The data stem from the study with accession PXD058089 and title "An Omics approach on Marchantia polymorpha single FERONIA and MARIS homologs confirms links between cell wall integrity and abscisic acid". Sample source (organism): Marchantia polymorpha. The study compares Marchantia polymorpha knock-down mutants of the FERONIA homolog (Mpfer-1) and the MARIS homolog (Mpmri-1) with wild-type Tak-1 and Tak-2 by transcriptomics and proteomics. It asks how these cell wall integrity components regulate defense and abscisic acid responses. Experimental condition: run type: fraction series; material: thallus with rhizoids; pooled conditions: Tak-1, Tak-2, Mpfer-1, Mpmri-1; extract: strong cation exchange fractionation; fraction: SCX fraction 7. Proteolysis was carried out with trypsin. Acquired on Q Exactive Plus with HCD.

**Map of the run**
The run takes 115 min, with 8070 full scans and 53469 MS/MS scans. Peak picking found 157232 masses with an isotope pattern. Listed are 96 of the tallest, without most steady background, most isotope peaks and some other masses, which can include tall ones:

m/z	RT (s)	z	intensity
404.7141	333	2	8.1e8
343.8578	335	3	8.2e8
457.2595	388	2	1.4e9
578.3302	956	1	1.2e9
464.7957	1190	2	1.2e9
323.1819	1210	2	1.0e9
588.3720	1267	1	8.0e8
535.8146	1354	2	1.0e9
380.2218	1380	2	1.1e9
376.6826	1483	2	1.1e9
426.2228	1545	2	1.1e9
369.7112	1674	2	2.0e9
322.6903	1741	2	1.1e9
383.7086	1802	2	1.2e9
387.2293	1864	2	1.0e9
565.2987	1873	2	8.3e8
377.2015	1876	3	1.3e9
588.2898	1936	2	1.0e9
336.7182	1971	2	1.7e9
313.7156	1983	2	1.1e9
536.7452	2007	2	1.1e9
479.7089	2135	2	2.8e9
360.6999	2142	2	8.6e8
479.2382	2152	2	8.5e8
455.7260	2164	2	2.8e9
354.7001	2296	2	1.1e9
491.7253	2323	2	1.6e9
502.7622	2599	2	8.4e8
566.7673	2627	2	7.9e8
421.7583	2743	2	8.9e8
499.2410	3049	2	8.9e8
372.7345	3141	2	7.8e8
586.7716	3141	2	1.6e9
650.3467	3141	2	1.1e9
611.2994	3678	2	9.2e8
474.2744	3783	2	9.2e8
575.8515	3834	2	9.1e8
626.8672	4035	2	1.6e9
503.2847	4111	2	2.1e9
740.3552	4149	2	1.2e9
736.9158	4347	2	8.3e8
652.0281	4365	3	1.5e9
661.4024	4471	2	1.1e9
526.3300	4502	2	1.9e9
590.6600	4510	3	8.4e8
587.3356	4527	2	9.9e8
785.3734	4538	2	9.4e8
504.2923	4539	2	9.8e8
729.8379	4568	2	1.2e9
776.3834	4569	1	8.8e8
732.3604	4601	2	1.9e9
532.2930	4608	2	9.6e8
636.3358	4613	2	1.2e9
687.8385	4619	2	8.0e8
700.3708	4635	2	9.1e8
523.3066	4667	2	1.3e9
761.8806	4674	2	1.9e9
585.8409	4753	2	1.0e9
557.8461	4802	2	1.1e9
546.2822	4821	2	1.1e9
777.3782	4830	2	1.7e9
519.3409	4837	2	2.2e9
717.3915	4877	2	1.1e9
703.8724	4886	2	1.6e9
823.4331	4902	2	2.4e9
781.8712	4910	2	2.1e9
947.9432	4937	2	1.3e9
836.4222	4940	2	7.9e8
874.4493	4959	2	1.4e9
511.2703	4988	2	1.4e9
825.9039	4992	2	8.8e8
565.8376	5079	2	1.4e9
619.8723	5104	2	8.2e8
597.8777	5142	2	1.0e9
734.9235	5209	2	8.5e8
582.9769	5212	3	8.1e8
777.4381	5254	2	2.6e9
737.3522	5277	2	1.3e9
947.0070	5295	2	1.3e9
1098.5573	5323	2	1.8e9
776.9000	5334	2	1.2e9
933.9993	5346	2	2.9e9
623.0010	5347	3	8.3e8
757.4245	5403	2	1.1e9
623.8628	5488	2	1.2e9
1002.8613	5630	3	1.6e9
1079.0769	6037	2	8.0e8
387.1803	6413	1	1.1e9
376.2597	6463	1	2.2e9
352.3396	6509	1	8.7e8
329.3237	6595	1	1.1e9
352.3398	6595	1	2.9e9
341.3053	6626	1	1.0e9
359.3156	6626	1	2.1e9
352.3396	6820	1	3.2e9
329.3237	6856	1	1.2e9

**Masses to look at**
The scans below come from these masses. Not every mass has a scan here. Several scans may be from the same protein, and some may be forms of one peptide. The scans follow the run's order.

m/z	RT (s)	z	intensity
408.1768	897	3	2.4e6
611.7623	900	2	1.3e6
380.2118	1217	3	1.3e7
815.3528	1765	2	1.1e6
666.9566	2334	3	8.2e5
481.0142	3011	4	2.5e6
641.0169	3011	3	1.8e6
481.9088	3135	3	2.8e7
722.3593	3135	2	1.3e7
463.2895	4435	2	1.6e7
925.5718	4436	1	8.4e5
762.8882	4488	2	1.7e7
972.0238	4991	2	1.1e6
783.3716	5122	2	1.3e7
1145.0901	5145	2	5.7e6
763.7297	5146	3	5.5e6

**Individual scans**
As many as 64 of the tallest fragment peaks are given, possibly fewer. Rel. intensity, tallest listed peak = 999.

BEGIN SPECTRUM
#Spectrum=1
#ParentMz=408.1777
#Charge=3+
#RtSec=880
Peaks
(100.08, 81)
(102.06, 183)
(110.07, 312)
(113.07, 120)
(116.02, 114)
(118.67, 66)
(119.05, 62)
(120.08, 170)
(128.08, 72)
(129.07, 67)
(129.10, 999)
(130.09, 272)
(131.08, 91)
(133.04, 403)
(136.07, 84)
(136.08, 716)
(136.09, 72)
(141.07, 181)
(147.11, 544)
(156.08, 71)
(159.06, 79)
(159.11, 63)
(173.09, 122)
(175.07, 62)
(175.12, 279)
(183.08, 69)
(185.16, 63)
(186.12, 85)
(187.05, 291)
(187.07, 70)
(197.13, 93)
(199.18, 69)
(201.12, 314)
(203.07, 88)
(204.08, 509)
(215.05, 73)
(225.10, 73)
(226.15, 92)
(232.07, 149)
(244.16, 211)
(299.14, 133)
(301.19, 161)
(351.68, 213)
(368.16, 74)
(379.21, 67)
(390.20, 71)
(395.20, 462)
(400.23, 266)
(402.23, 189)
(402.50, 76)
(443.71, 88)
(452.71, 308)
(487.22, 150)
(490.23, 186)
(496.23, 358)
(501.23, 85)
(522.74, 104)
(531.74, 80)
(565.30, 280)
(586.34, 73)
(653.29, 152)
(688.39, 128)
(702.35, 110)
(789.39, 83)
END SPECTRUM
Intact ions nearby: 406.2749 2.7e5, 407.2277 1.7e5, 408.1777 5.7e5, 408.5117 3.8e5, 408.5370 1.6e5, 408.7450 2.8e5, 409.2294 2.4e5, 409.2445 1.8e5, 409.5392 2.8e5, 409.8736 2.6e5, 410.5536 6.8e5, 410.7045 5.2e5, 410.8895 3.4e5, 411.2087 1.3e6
Interpretation: C(+57.02)ASN(+0.98)SHYTGPK - 0.99
From: Photosystem I reaction center subunit N, chloroplastic (AXG93_2779s1190, A0A176W4N1)
Identified fragments:
- 147.11: y1
- 244.16: y2
- 301.19: y3
- 402.23: y4
- 565.30: y5
- 702.35: y6
- 351.68: y6 2+
- 789.39: y7
- 395.20: y7 2+
- 452.71: y8 2+
- 496.23: y9 2+
- 531.74: y10 2+
- 232.07: b2
- 129.10: y1-H2O
- 130.09: y1-NH3
- 226.15: y2-H2O
- 443.71: y8-H2O 2+
- 487.22: y9-H2O 2+
- 522.74: y10-H2O 2+
- 133.04: a1
- 204.08: a2
- 402.50: parent-NH3 3+
- 175.07: int SN(+0.98)-CO
- 203.07: int SN(+0.98)
- 225.10: int SH
- 110.07: Imm-H
- 136.08: Imm-Y

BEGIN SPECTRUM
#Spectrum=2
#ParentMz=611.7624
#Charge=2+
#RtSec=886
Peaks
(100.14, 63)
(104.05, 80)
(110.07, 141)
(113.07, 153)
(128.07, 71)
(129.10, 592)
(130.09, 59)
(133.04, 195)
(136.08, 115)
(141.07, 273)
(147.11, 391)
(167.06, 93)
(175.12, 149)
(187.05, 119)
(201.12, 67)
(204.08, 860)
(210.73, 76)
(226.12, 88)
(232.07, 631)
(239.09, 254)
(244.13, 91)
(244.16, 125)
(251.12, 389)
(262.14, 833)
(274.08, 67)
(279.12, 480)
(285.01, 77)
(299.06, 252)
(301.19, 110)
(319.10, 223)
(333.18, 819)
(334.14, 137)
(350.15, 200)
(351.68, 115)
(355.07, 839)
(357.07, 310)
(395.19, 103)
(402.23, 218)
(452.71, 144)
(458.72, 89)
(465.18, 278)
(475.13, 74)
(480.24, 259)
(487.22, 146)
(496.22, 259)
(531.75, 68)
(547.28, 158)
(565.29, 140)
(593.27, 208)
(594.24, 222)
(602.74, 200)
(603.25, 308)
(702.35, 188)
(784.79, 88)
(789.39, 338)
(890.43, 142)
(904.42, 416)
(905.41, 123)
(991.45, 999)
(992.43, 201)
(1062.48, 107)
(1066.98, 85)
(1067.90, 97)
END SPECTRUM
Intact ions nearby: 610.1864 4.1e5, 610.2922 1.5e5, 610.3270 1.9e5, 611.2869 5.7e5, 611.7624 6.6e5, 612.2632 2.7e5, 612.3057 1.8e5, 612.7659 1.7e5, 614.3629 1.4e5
The same neutral mass as scan 1, in a different charge state and at about the same time. Recurring here: scan 1's y5, y6, y6 2+, y7, y7 2+, y8 2+, y9 2+ and y10 2+.
Interpretation: C(+57.02)ASN(+0.98)SHYTGPK - 0.99
From: Photosystem I reaction center subunit N, chloroplastic (AXG93_2779s1190, A0A176W4N1)
Identified fragments:
- 147.11: y1
- 244.16: y2
- 301.19: y3
- 402.23: y4
- 565.29: y5
- 702.35: y6
- 351.68: y6 2+
- 789.39: y7
- 395.19: y7 2+
- 904.42: y8
- 452.71: y8 2+
- 991.45: y9
- 496.22: y9 2+
- 1062.48: y10
- 531.75: y10 2+
- 232.07: b2
- 319.10: b3
- 129.10: y1-H2O
- 130.09: y1-NH3
- 547.28: y5-H2O
- 487.22: y9-H2O 2+
- 133.04: a1
- 204.08: a2
- 602.74: parent-H2O 2+
- 603.25: parent-NH3 2+
- 110.07: Imm-H
- 136.08: Imm-Y

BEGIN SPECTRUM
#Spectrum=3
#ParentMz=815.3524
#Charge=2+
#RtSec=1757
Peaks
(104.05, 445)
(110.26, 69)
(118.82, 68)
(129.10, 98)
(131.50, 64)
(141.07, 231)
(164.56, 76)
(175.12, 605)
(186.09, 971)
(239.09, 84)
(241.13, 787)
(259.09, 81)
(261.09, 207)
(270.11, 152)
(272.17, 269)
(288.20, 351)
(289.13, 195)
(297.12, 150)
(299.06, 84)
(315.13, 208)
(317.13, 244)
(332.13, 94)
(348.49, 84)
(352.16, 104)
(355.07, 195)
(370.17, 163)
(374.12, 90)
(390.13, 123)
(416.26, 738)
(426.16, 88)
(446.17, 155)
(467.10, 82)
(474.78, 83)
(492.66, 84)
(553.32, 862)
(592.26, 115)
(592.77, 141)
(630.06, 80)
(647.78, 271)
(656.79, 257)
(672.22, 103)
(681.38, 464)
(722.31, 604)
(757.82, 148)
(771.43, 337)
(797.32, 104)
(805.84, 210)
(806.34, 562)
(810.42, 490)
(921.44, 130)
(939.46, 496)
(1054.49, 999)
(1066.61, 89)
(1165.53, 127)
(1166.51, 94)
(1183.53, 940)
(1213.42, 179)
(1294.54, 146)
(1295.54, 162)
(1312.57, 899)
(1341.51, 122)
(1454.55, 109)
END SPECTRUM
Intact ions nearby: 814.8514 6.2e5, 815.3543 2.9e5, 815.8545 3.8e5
Interpretation: GGAMEEDEEQHQLR via the M+1 peak - 0.99
From: L-lactate dehydrogenase (AXG93_4284s1060, A0A176VUI1)
Identified fragments:
- 175.12: y1
- 288.20: y2
- 416.26: y3
- 553.32: y4
- 681.38: y5
- 810.42: y6
- 939.46: y7
- 1054.49: y8
- 1183.53: y9
- 592.26: y9 2+
- 1312.57: y10
- 656.79: y10 2+
- 722.31: y11 2+
- 757.82: y12 2+
- 186.09: b3
- 317.13: b4
- 446.17: b5
- 1213.42: b11
- 1341.51: b12
- 921.44: y7-H2O
- 1165.53: y9-H2O
- 1166.51: y9-NH3
- 1295.54: y10-NH3
- 647.78: y10-H2O 2+
- 672.22: b7-H2O
- 289.13: a4
- 805.84: parent-H2O 2+
- 806.34: parent-NH3 2+
- 259.09: int EE
- 261.09: int ME
- 332.13: int AME
- 374.12: int EED
- 390.13: int MEE
- 104.05: Imm-M
- 592.77: y9 2+ isotope

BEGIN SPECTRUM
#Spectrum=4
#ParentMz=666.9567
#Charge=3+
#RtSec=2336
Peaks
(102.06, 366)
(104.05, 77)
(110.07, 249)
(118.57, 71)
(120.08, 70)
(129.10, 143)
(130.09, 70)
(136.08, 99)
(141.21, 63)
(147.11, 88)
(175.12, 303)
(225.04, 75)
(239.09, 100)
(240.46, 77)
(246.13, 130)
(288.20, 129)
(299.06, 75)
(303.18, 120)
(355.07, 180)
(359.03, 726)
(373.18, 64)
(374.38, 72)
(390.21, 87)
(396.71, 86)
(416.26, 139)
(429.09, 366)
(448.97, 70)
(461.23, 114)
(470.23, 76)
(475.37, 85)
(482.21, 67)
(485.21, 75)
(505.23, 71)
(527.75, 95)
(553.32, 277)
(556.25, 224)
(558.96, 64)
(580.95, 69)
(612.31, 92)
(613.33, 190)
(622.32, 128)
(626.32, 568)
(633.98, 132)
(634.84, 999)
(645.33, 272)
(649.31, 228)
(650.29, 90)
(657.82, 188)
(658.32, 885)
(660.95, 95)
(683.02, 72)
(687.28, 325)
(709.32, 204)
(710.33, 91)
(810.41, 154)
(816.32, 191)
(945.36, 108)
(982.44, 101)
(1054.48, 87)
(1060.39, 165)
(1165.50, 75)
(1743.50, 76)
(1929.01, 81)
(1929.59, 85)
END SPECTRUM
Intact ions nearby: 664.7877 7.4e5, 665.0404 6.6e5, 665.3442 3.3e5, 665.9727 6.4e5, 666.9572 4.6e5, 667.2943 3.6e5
Interpretation: (+42.01)-GDRGGAMEEDEEQHQLR - 0.99
From: L-lactate dehydrogenase (AXG93_4284s1060, A0A176VUI1)
Identified fragments:
- 175.12: y1
- 288.20: y2
- 416.26: y3
- 553.32: y4
- 810.41: y6
- 470.23: y7 2+
- 1054.48: y8
- 527.75: y8 2+
- 485.21: b5
- 556.25: b6
- 687.28: b7
- 816.32: b8
- 945.36: b9
- 1060.39: b10
- 396.71: y6-H2O 2+
- 461.23: y7-H2O 2+
- 660.95: parent-H2O 3+
- 102.06: Imm-E
- 104.05: Imm-M
- 110.07: Imm-H

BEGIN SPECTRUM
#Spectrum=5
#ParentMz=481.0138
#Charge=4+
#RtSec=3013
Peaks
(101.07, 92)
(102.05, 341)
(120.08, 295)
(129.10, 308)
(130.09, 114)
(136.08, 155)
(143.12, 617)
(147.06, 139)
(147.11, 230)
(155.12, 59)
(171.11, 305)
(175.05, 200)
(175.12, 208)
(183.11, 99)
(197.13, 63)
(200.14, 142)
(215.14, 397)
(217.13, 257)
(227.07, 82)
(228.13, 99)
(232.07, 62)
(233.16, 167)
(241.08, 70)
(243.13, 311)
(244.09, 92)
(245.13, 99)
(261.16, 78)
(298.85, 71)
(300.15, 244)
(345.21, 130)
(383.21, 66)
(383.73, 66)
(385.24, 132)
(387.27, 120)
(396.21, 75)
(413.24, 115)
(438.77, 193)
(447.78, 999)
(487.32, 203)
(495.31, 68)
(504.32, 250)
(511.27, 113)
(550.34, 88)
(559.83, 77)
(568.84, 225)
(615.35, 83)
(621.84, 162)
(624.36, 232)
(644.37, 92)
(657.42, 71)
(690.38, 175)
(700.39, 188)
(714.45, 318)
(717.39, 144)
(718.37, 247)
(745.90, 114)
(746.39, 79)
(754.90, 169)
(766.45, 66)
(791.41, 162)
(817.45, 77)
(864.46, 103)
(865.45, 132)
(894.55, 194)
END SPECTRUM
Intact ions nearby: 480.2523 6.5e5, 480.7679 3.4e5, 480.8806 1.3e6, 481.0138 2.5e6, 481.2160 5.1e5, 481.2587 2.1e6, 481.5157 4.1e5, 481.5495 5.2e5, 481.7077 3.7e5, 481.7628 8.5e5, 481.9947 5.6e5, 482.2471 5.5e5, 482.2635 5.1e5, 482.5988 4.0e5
Interpretation: LEGLEDQELPARPKPTK - 0.99
From: L-lactate dehydrogenase (AXG93_4284s1060, A0A176VUI1)
Identified fragments:
- 147.11: y1
- 345.21: y3
- 894.55: y8
- 447.78: y8 2+
- 298.85: y8 3+
- 504.32: y9 2+
- 568.84: y10 2+
- 690.38: y12 2+
- 754.90: y13 2+
- 243.13: b2
- 300.15: b3
- 413.24: b4
- 129.10: y1-H2O
- 130.09: y1-NH3
- 438.77: y8-H2O 2+
- 495.31: y9-H2O 2+
- 559.83: y10-H2O 2+
- 624.36: y11-NH3 2+
- 745.90: y13-H2O 2+
- 746.39: y13-NH3 2+
- 215.14: a2
- 385.24: a4
- 550.34: int PARPK
- 101.07: Imm-Q
- 102.05: Imm-E

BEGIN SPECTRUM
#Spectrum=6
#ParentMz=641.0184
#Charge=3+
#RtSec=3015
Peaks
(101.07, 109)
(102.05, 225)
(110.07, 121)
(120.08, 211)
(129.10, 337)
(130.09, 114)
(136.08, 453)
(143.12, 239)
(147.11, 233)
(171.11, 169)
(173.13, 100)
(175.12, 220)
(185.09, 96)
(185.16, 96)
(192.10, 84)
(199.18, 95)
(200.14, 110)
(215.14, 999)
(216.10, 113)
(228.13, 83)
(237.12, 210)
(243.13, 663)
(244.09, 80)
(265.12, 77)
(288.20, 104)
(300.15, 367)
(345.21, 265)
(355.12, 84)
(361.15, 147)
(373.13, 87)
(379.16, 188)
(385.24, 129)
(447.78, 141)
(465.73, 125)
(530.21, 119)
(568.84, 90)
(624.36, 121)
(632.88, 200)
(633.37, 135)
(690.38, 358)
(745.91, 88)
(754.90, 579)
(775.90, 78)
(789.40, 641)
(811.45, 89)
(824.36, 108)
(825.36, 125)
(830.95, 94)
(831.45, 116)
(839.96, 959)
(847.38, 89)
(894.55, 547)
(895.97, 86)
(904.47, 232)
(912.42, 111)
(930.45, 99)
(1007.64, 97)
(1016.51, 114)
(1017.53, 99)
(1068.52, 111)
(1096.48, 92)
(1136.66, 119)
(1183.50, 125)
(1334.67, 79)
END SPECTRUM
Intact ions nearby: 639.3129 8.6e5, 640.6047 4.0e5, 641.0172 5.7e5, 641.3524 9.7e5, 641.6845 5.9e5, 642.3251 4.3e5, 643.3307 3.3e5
Same neutral mass as scan 5, at another charge and at about the same time. Shared peaks include scan 5's b3, y1, y3, y8, y8 2+, y10 2+, y12 2+ and y13 2+.
Interpretation: LEGLEDQELPARPKPTK - 0.99
From: L-lactate dehydrogenase (AXG93_4284s1060, A0A176VUI1)
Identified fragments:
- 147.11: y1
- 345.21: y3
- 894.55: y8
- 447.78: y8 2+
- 1007.64: y9
- 1136.66: y10
- 568.84: y10 2+
- 632.88: y11 2+
- 690.38: y12 2+
- 754.90: y13 2+
- 811.45: y14 2+
- 839.96: y15 2+
- 904.47: y16 2+
- 243.13: b2
- 300.15: b3
- 129.10: y1-H2O
- 130.09: y1-NH3
- 624.36: y11-NH3 2+
- 745.91: y13-H2O 2+
- 830.95: y15-H2O 2+
- 831.45: y15-NH3 2+
- 895.97: y16-NH3 2+
- 215.14: a2
- 143.12: int GL-CO
- 171.11: int GL
- 216.10: int DQ-CO
- 244.09: int DQ
- 355.12: int EDQ-H2O
- 373.13: int EDQ
- 101.07: Imm-Q
- 102.05: Imm-E

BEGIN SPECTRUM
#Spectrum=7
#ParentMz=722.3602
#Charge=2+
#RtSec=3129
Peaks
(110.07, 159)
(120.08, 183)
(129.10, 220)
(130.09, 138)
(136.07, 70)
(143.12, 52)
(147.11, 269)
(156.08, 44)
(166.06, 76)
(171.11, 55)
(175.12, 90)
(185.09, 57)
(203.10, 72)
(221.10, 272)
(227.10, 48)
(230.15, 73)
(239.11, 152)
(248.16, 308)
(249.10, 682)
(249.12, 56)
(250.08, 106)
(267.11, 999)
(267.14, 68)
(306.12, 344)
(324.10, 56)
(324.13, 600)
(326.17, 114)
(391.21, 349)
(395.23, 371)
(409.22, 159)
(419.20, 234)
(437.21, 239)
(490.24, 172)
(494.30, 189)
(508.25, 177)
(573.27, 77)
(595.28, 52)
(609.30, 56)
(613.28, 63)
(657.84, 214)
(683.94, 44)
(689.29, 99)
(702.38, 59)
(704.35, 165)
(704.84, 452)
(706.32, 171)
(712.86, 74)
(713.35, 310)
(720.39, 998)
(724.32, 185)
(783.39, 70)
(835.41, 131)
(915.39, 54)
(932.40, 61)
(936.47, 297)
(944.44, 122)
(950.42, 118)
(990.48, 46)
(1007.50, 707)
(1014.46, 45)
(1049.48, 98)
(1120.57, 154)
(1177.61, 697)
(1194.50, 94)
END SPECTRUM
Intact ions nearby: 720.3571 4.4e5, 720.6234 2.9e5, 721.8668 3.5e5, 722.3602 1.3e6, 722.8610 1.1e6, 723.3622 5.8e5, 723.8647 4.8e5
Interpretation: EHGIATDPEVFTK - 0.99
From: L-lactate dehydrogenase (AXG93_4284s1060, A0A176VUI1)
Identified fragments:
- 147.11: y1
- 248.16: y2
- 395.23: y3
- 494.30: y4
- 720.39: y6
- 835.41: y7
- 936.47: y8
- 1007.50: y9
- 1177.61: y11
- 657.84: y12 2+
- 267.11: b2
- 324.13: b3
- 437.21: b4
- 508.25: b5
- 609.30: b6
- 724.32: b7
- 950.42: b9
- 1049.48: b10
- 129.10: y1-H2O
- 130.09: y1-NH3
- 230.15: y2-H2O
- 702.38: y6-H2O
- 990.48: y9-NH3
- 249.10: b2-H2O
- 306.12: b3-H2O
- 419.20: b4-H2O
- 490.24: b5-H2O
- 706.32: b7-H2O
- 932.40: b9-H2O
- 239.11: a2
- 409.22: a4
- 713.35: parent-H2O 2+
- 143.12: int GI-CO
- 171.11: int GI
- 227.10: int PE
- 249.12: int FT
- 326.17: int PEV
- 110.07: Imm-H
- 120.08: Imm-F

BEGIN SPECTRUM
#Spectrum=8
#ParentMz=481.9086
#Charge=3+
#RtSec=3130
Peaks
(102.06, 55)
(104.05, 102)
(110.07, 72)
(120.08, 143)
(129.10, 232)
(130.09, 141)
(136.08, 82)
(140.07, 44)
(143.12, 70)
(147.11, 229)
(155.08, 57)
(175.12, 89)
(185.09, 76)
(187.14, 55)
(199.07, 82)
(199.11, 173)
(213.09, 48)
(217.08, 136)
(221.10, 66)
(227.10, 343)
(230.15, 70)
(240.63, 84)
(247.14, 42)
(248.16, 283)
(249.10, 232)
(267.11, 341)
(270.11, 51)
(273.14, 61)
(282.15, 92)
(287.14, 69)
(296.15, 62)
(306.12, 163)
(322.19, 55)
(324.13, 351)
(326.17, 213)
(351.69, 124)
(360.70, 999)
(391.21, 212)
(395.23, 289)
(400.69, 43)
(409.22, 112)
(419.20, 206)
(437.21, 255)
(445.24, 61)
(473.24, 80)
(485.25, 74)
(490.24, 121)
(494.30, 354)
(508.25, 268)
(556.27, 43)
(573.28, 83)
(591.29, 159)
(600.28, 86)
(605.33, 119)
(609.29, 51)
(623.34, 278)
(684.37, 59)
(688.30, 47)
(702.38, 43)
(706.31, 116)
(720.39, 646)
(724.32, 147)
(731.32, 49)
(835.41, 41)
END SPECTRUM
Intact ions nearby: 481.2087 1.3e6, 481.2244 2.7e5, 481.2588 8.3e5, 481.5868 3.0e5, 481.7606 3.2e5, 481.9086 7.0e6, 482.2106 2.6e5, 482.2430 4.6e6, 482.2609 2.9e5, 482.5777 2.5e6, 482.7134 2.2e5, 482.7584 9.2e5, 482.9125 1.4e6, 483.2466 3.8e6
The same neutral mass as scan 7, in a different charge state and at about the same time. The peaks in common include that scan's b6, b7, y1, y2, y3, y4, y6 and y7.
Interpretation: EHGIATDPEVFTK - 0.99
From: L-lactate dehydrogenase (AXG93_4284s1060, A0A176VUI1)
Identified fragments:
- 147.11: y1
- 248.16: y2
- 395.23: y3
- 494.30: y4
- 623.34: y5
- 720.39: y6
- 360.70: y6 2+
- 835.41: y7
- 267.11: b2
- 324.13: b3
- 437.21: b4
- 508.25: b5
- 609.29: b6
- 724.32: b7
- 129.10: y1-H2O
- 130.09: y1-NH3
- 230.15: y2-H2O
- 605.33: y5-H2O
- 702.38: y6-H2O
- 351.69: y6-H2O 2+
- 249.10: b2-H2O
- 306.12: b3-H2O
- 419.20: b4-H2O
- 490.24: b5-H2O
- 591.29: b6-H2O
- 296.15: b6-H2O 2+
- 706.31: b7-H2O
- 102.06: a1
- 409.22: a4
- 185.09: int DP-CO
- 199.07: int TD-H2O
- 199.11: int PE-CO
- 213.09: int DP
- 217.08: int TD
- 227.10: int PE
- 247.14: int VF
- 326.17: int PEV
- 473.24: int PEVF
- 110.07: Imm-H
- 120.08: Imm-F

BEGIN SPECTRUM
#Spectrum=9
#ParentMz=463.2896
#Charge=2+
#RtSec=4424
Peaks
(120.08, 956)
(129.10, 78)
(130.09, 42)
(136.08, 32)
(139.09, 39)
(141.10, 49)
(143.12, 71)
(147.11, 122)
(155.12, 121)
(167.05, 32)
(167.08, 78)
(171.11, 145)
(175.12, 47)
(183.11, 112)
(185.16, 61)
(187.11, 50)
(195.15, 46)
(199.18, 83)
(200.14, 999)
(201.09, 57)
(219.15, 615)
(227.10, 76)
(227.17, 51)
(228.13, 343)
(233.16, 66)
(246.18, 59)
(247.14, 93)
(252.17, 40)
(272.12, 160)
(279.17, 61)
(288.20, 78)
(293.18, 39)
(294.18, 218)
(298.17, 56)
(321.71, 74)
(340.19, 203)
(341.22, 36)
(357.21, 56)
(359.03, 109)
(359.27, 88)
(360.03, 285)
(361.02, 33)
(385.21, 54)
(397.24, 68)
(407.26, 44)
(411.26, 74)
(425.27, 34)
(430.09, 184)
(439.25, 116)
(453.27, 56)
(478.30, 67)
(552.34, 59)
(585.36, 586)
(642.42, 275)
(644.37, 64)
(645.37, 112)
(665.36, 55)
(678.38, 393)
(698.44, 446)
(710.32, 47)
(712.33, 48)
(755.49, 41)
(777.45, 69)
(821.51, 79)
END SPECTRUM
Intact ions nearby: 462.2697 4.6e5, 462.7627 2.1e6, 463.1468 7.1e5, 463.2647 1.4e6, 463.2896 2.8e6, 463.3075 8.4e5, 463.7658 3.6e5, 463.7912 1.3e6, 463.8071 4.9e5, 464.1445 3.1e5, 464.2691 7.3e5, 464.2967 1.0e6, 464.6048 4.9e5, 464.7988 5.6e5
Interpretation: NIIPELVK - 0.98
From: L-lactate dehydrogenase (AXG93_4284s1060, A0A176VUI1)
Identified fragments:
- 147.11: y1
- 246.18: y2
- 359.27: y3
- 585.36: y5
- 293.18: y5 2+
- 698.44: y6
- 228.13: b2
- 341.22: b3
- 129.10: y1-H2O
- 130.09: y1-NH3
- 200.14: a2
- 340.19: int IPE
- 439.25: int PELV
- 453.27: int IIPE

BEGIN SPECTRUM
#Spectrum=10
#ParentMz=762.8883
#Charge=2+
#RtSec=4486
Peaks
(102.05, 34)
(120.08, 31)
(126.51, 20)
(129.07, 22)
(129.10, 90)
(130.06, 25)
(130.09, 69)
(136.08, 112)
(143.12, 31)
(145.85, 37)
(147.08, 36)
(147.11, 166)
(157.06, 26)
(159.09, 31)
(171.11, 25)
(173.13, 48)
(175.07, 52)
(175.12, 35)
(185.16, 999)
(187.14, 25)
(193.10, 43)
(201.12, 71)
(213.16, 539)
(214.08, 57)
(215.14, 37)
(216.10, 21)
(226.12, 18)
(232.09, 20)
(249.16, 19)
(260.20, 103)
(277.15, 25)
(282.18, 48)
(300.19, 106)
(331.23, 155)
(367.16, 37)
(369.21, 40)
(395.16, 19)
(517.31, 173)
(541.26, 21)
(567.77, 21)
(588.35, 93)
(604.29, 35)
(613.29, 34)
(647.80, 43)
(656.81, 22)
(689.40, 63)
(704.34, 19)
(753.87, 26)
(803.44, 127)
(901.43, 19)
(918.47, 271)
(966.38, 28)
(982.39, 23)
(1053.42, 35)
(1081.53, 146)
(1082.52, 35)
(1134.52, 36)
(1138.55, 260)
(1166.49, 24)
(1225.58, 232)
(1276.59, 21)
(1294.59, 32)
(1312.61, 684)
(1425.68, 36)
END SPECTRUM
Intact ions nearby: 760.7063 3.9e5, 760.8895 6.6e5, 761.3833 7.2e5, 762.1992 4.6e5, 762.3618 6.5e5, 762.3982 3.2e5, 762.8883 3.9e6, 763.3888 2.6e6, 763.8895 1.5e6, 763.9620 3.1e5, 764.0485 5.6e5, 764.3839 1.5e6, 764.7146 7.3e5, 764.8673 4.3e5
Interpretation: VLSSGYDNTAWALK - 0.99
From: C2 domain-containing protein (AXG93_17s1130, A0A176VHY6)
Identified fragments:
- 147.11: y1
- 260.20: y2
- 331.23: y3
- 517.31: y4
- 588.35: y5
- 689.40: y6
- 803.44: y7
- 918.47: y8
- 1081.53: y9
- 541.26: y9 2+
- 1138.55: y10
- 1225.58: y11
- 613.29: y11 2+
- 1312.61: y12
- 656.81: y12 2+
- 213.16: b2
- 300.19: b3
- 129.10: y1-H2O
- 130.09: y1-NH3
- 604.29: y11-H2O 2+
- 647.80: y12-H2O 2+
- 704.34: y13-H2O 2+
- 282.18: b3-H2O
- 369.21: b4-H2O
- 185.16: a2
- 147.08: int SS-CO
- 157.06: int SS-H2O
- 173.13: int LS-CO
- 175.07: int SS
- 201.12: int LS
- 214.08: int SSG-H2O
- 216.10: int NT
- 232.09: int SSG
- 395.16: int SSGY
- 136.08: Imm-Y
- 159.09: Imm-W

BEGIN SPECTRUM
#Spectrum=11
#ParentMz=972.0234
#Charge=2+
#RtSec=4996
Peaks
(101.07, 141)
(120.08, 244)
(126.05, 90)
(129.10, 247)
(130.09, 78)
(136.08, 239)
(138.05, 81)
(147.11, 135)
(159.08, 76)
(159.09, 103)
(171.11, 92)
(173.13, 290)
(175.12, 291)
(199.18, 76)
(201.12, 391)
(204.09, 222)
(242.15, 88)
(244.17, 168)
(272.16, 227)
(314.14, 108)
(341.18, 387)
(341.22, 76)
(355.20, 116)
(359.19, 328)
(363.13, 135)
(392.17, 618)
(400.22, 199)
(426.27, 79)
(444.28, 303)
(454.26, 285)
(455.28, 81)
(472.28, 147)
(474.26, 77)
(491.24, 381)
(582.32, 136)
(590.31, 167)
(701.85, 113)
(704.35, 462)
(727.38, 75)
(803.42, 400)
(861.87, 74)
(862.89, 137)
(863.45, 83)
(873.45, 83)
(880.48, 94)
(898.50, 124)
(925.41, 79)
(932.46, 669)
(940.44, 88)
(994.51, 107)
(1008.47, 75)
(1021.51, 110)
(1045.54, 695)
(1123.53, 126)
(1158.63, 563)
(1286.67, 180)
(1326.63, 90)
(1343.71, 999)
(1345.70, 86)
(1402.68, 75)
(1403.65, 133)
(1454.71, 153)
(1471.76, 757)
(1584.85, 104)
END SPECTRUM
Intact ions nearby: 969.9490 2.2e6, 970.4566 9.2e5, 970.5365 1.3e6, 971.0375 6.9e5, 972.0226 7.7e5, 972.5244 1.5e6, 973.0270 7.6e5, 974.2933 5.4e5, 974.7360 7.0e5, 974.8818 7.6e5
Interpretation: TVTGIQGQLLEVNVVGC(+57.02)R - 0.99
From: C2 domain-containing protein (AXG93_17s1130, A0A176VHY6)
Identified fragments:
- 175.12: y1
- 392.17: y3
- 491.24: y4
- 590.31: y5
- 704.35: y6
- 803.42: y7
- 932.46: y8
- 1045.54: y9
- 1158.63: y10
- 1343.71: y12
- 1471.76: y13
- 1584.85: y14
- 201.12: b2
- 359.19: b4
- 472.28: b5
- 898.50: b9
- 727.38: y13-H2O 2+
- 863.45: y16-NH3 2+
- 341.18: b4-H2O
- 454.26: b5-H2O
- 582.32: b6-H2O
- 880.48: b9-H2O
- 173.13: a2
- 444.28: a5
- 159.08: int TG
- 171.11: int GI
- 242.15: int IQ
- 272.16: int TGI
- 314.14: int QGQ
- 400.22: int TGIQ
- 101.07: Imm-Q

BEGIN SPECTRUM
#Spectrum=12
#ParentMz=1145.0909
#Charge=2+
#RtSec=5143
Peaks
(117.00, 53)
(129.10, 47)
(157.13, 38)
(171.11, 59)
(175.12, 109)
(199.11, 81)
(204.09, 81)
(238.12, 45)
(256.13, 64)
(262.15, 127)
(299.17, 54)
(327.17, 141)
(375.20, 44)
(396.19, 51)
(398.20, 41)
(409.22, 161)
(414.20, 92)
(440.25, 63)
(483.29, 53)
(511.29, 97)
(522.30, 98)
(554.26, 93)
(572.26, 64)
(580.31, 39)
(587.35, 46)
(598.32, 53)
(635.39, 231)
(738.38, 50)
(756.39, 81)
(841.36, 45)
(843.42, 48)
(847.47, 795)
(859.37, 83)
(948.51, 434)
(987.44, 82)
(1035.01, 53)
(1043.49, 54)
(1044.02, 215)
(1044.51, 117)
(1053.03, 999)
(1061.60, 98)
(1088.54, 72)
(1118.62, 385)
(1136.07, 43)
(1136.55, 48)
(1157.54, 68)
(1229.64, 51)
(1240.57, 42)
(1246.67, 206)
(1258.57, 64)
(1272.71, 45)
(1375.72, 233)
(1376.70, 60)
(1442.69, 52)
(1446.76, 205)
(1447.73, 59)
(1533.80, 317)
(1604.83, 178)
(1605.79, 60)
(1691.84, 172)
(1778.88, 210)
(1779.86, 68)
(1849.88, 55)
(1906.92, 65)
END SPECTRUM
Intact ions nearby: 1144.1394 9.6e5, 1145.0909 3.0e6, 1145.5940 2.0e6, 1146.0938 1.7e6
Interpretation: LAPTGASSASAEQGLTPDLLFSR - 0.99
From: L-lactate dehydrogenase (AXG93_4284s1060, A0A176VUI1)
Identified fragments:
- 175.12: y1
- 262.15: y2
- 409.22: y3
- 522.30: y4
- 635.39: y5
- 847.47: y7
- 948.51: y8
- 1061.60: y9
- 1118.62: y10
- 1246.67: y11
- 1375.72: y12
- 1446.76: y13
- 1533.80: y14
- 1604.83: y15
- 1691.84: y16
- 1778.88: y17
- 1906.92: y19
- 1053.03: y21 2+
- 1088.54: y22 2+
- 440.25: b5
- 511.29: b6
- 598.32: b7
- 756.39: b9
- 843.42: b10
- 1043.49: b12
- 1442.69: b16
- 1229.64: y11-NH3
- 1044.02: y21-H2O 2+
- 1044.51: y21-NH3 2+
- 580.31: b7-H2O
- 738.38: b9-H2O
- 157.13: a2
- 483.29: a6
- 1136.07: parent-H2O 2+
- 171.11: int GL
- 199.11: int PT
- 238.12: int PTG-H2O
- 256.13: int PTG
- 299.17: int QGL
- 327.17: int APTG
- 414.20: int PTGAS

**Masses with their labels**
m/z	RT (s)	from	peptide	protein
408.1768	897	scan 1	C(+57.02)ASN(+0.98)SHYTGPK	Photosystem I reaction center subunit N, chloroplastic (A0A176W4N1)
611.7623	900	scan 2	C(+57.02)ASN(+0.98)SHYTGPK	Photosystem I reaction center subunit N, chloroplastic (A0A176W4N1)
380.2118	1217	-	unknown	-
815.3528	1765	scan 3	GGAMEEDEEQHQLR via the M+1 peak	L-lactate dehydrogenase (A0A176VUI1)
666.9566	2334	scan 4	(+42.01)-GDRGGAMEEDEEQHQLR	L-lactate dehydrogenase (A0A176VUI1)
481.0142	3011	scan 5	LEGLEDQELPARPKPTK	L-lactate dehydrogenase (A0A176VUI1)
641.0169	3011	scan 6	LEGLEDQELPARPKPTK	L-lactate dehydrogenase (A0A176VUI1)
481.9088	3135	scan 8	EHGIATDPEVFTK	L-lactate dehydrogenase (A0A176VUI1)
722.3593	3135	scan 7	EHGIATDPEVFTK	L-lactate dehydrogenase (A0A176VUI1)
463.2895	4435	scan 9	NIIPELVK	L-lactate dehydrogenase (A0A176VUI1)
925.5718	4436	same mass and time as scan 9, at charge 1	NIIPELVK	L-lactate dehydrogenase (A0A176VUI1)
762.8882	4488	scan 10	VLSSGYDNTAWALK	C2 domain-containing protein (A0A176VHY6)
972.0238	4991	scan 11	TVTGIQGQLLEVNVVGC(+57.02)R	C2 domain-containing protein (A0A176VHY6)
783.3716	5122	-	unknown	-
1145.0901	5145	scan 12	LAPTGASSASAEQGLTPDLLFSR	L-lactate dehydrogenase (A0A176VUI1)
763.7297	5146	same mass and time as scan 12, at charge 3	LAPTGASSASAEQGLTPDLLFSR	L-lactate dehydrogenase (A0A176VUI1)

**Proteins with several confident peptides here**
- Scans 3, 4, 5, 6, 7, 8, 9 and 12: 6 peptides of L-lactate dehydrogenase (AXG93_4284s1060, A0A176VUI1). These scans cover residues 51-67, 82-121, 218-225 and 316-328 of its 431 residues.
- Scans 10 and 11: 2 peptides of C2 domain-containing protein (AXG93_17s1130, A0A176VHY6). These scans cover residues 4-21 and 100-113 of its 341 residues.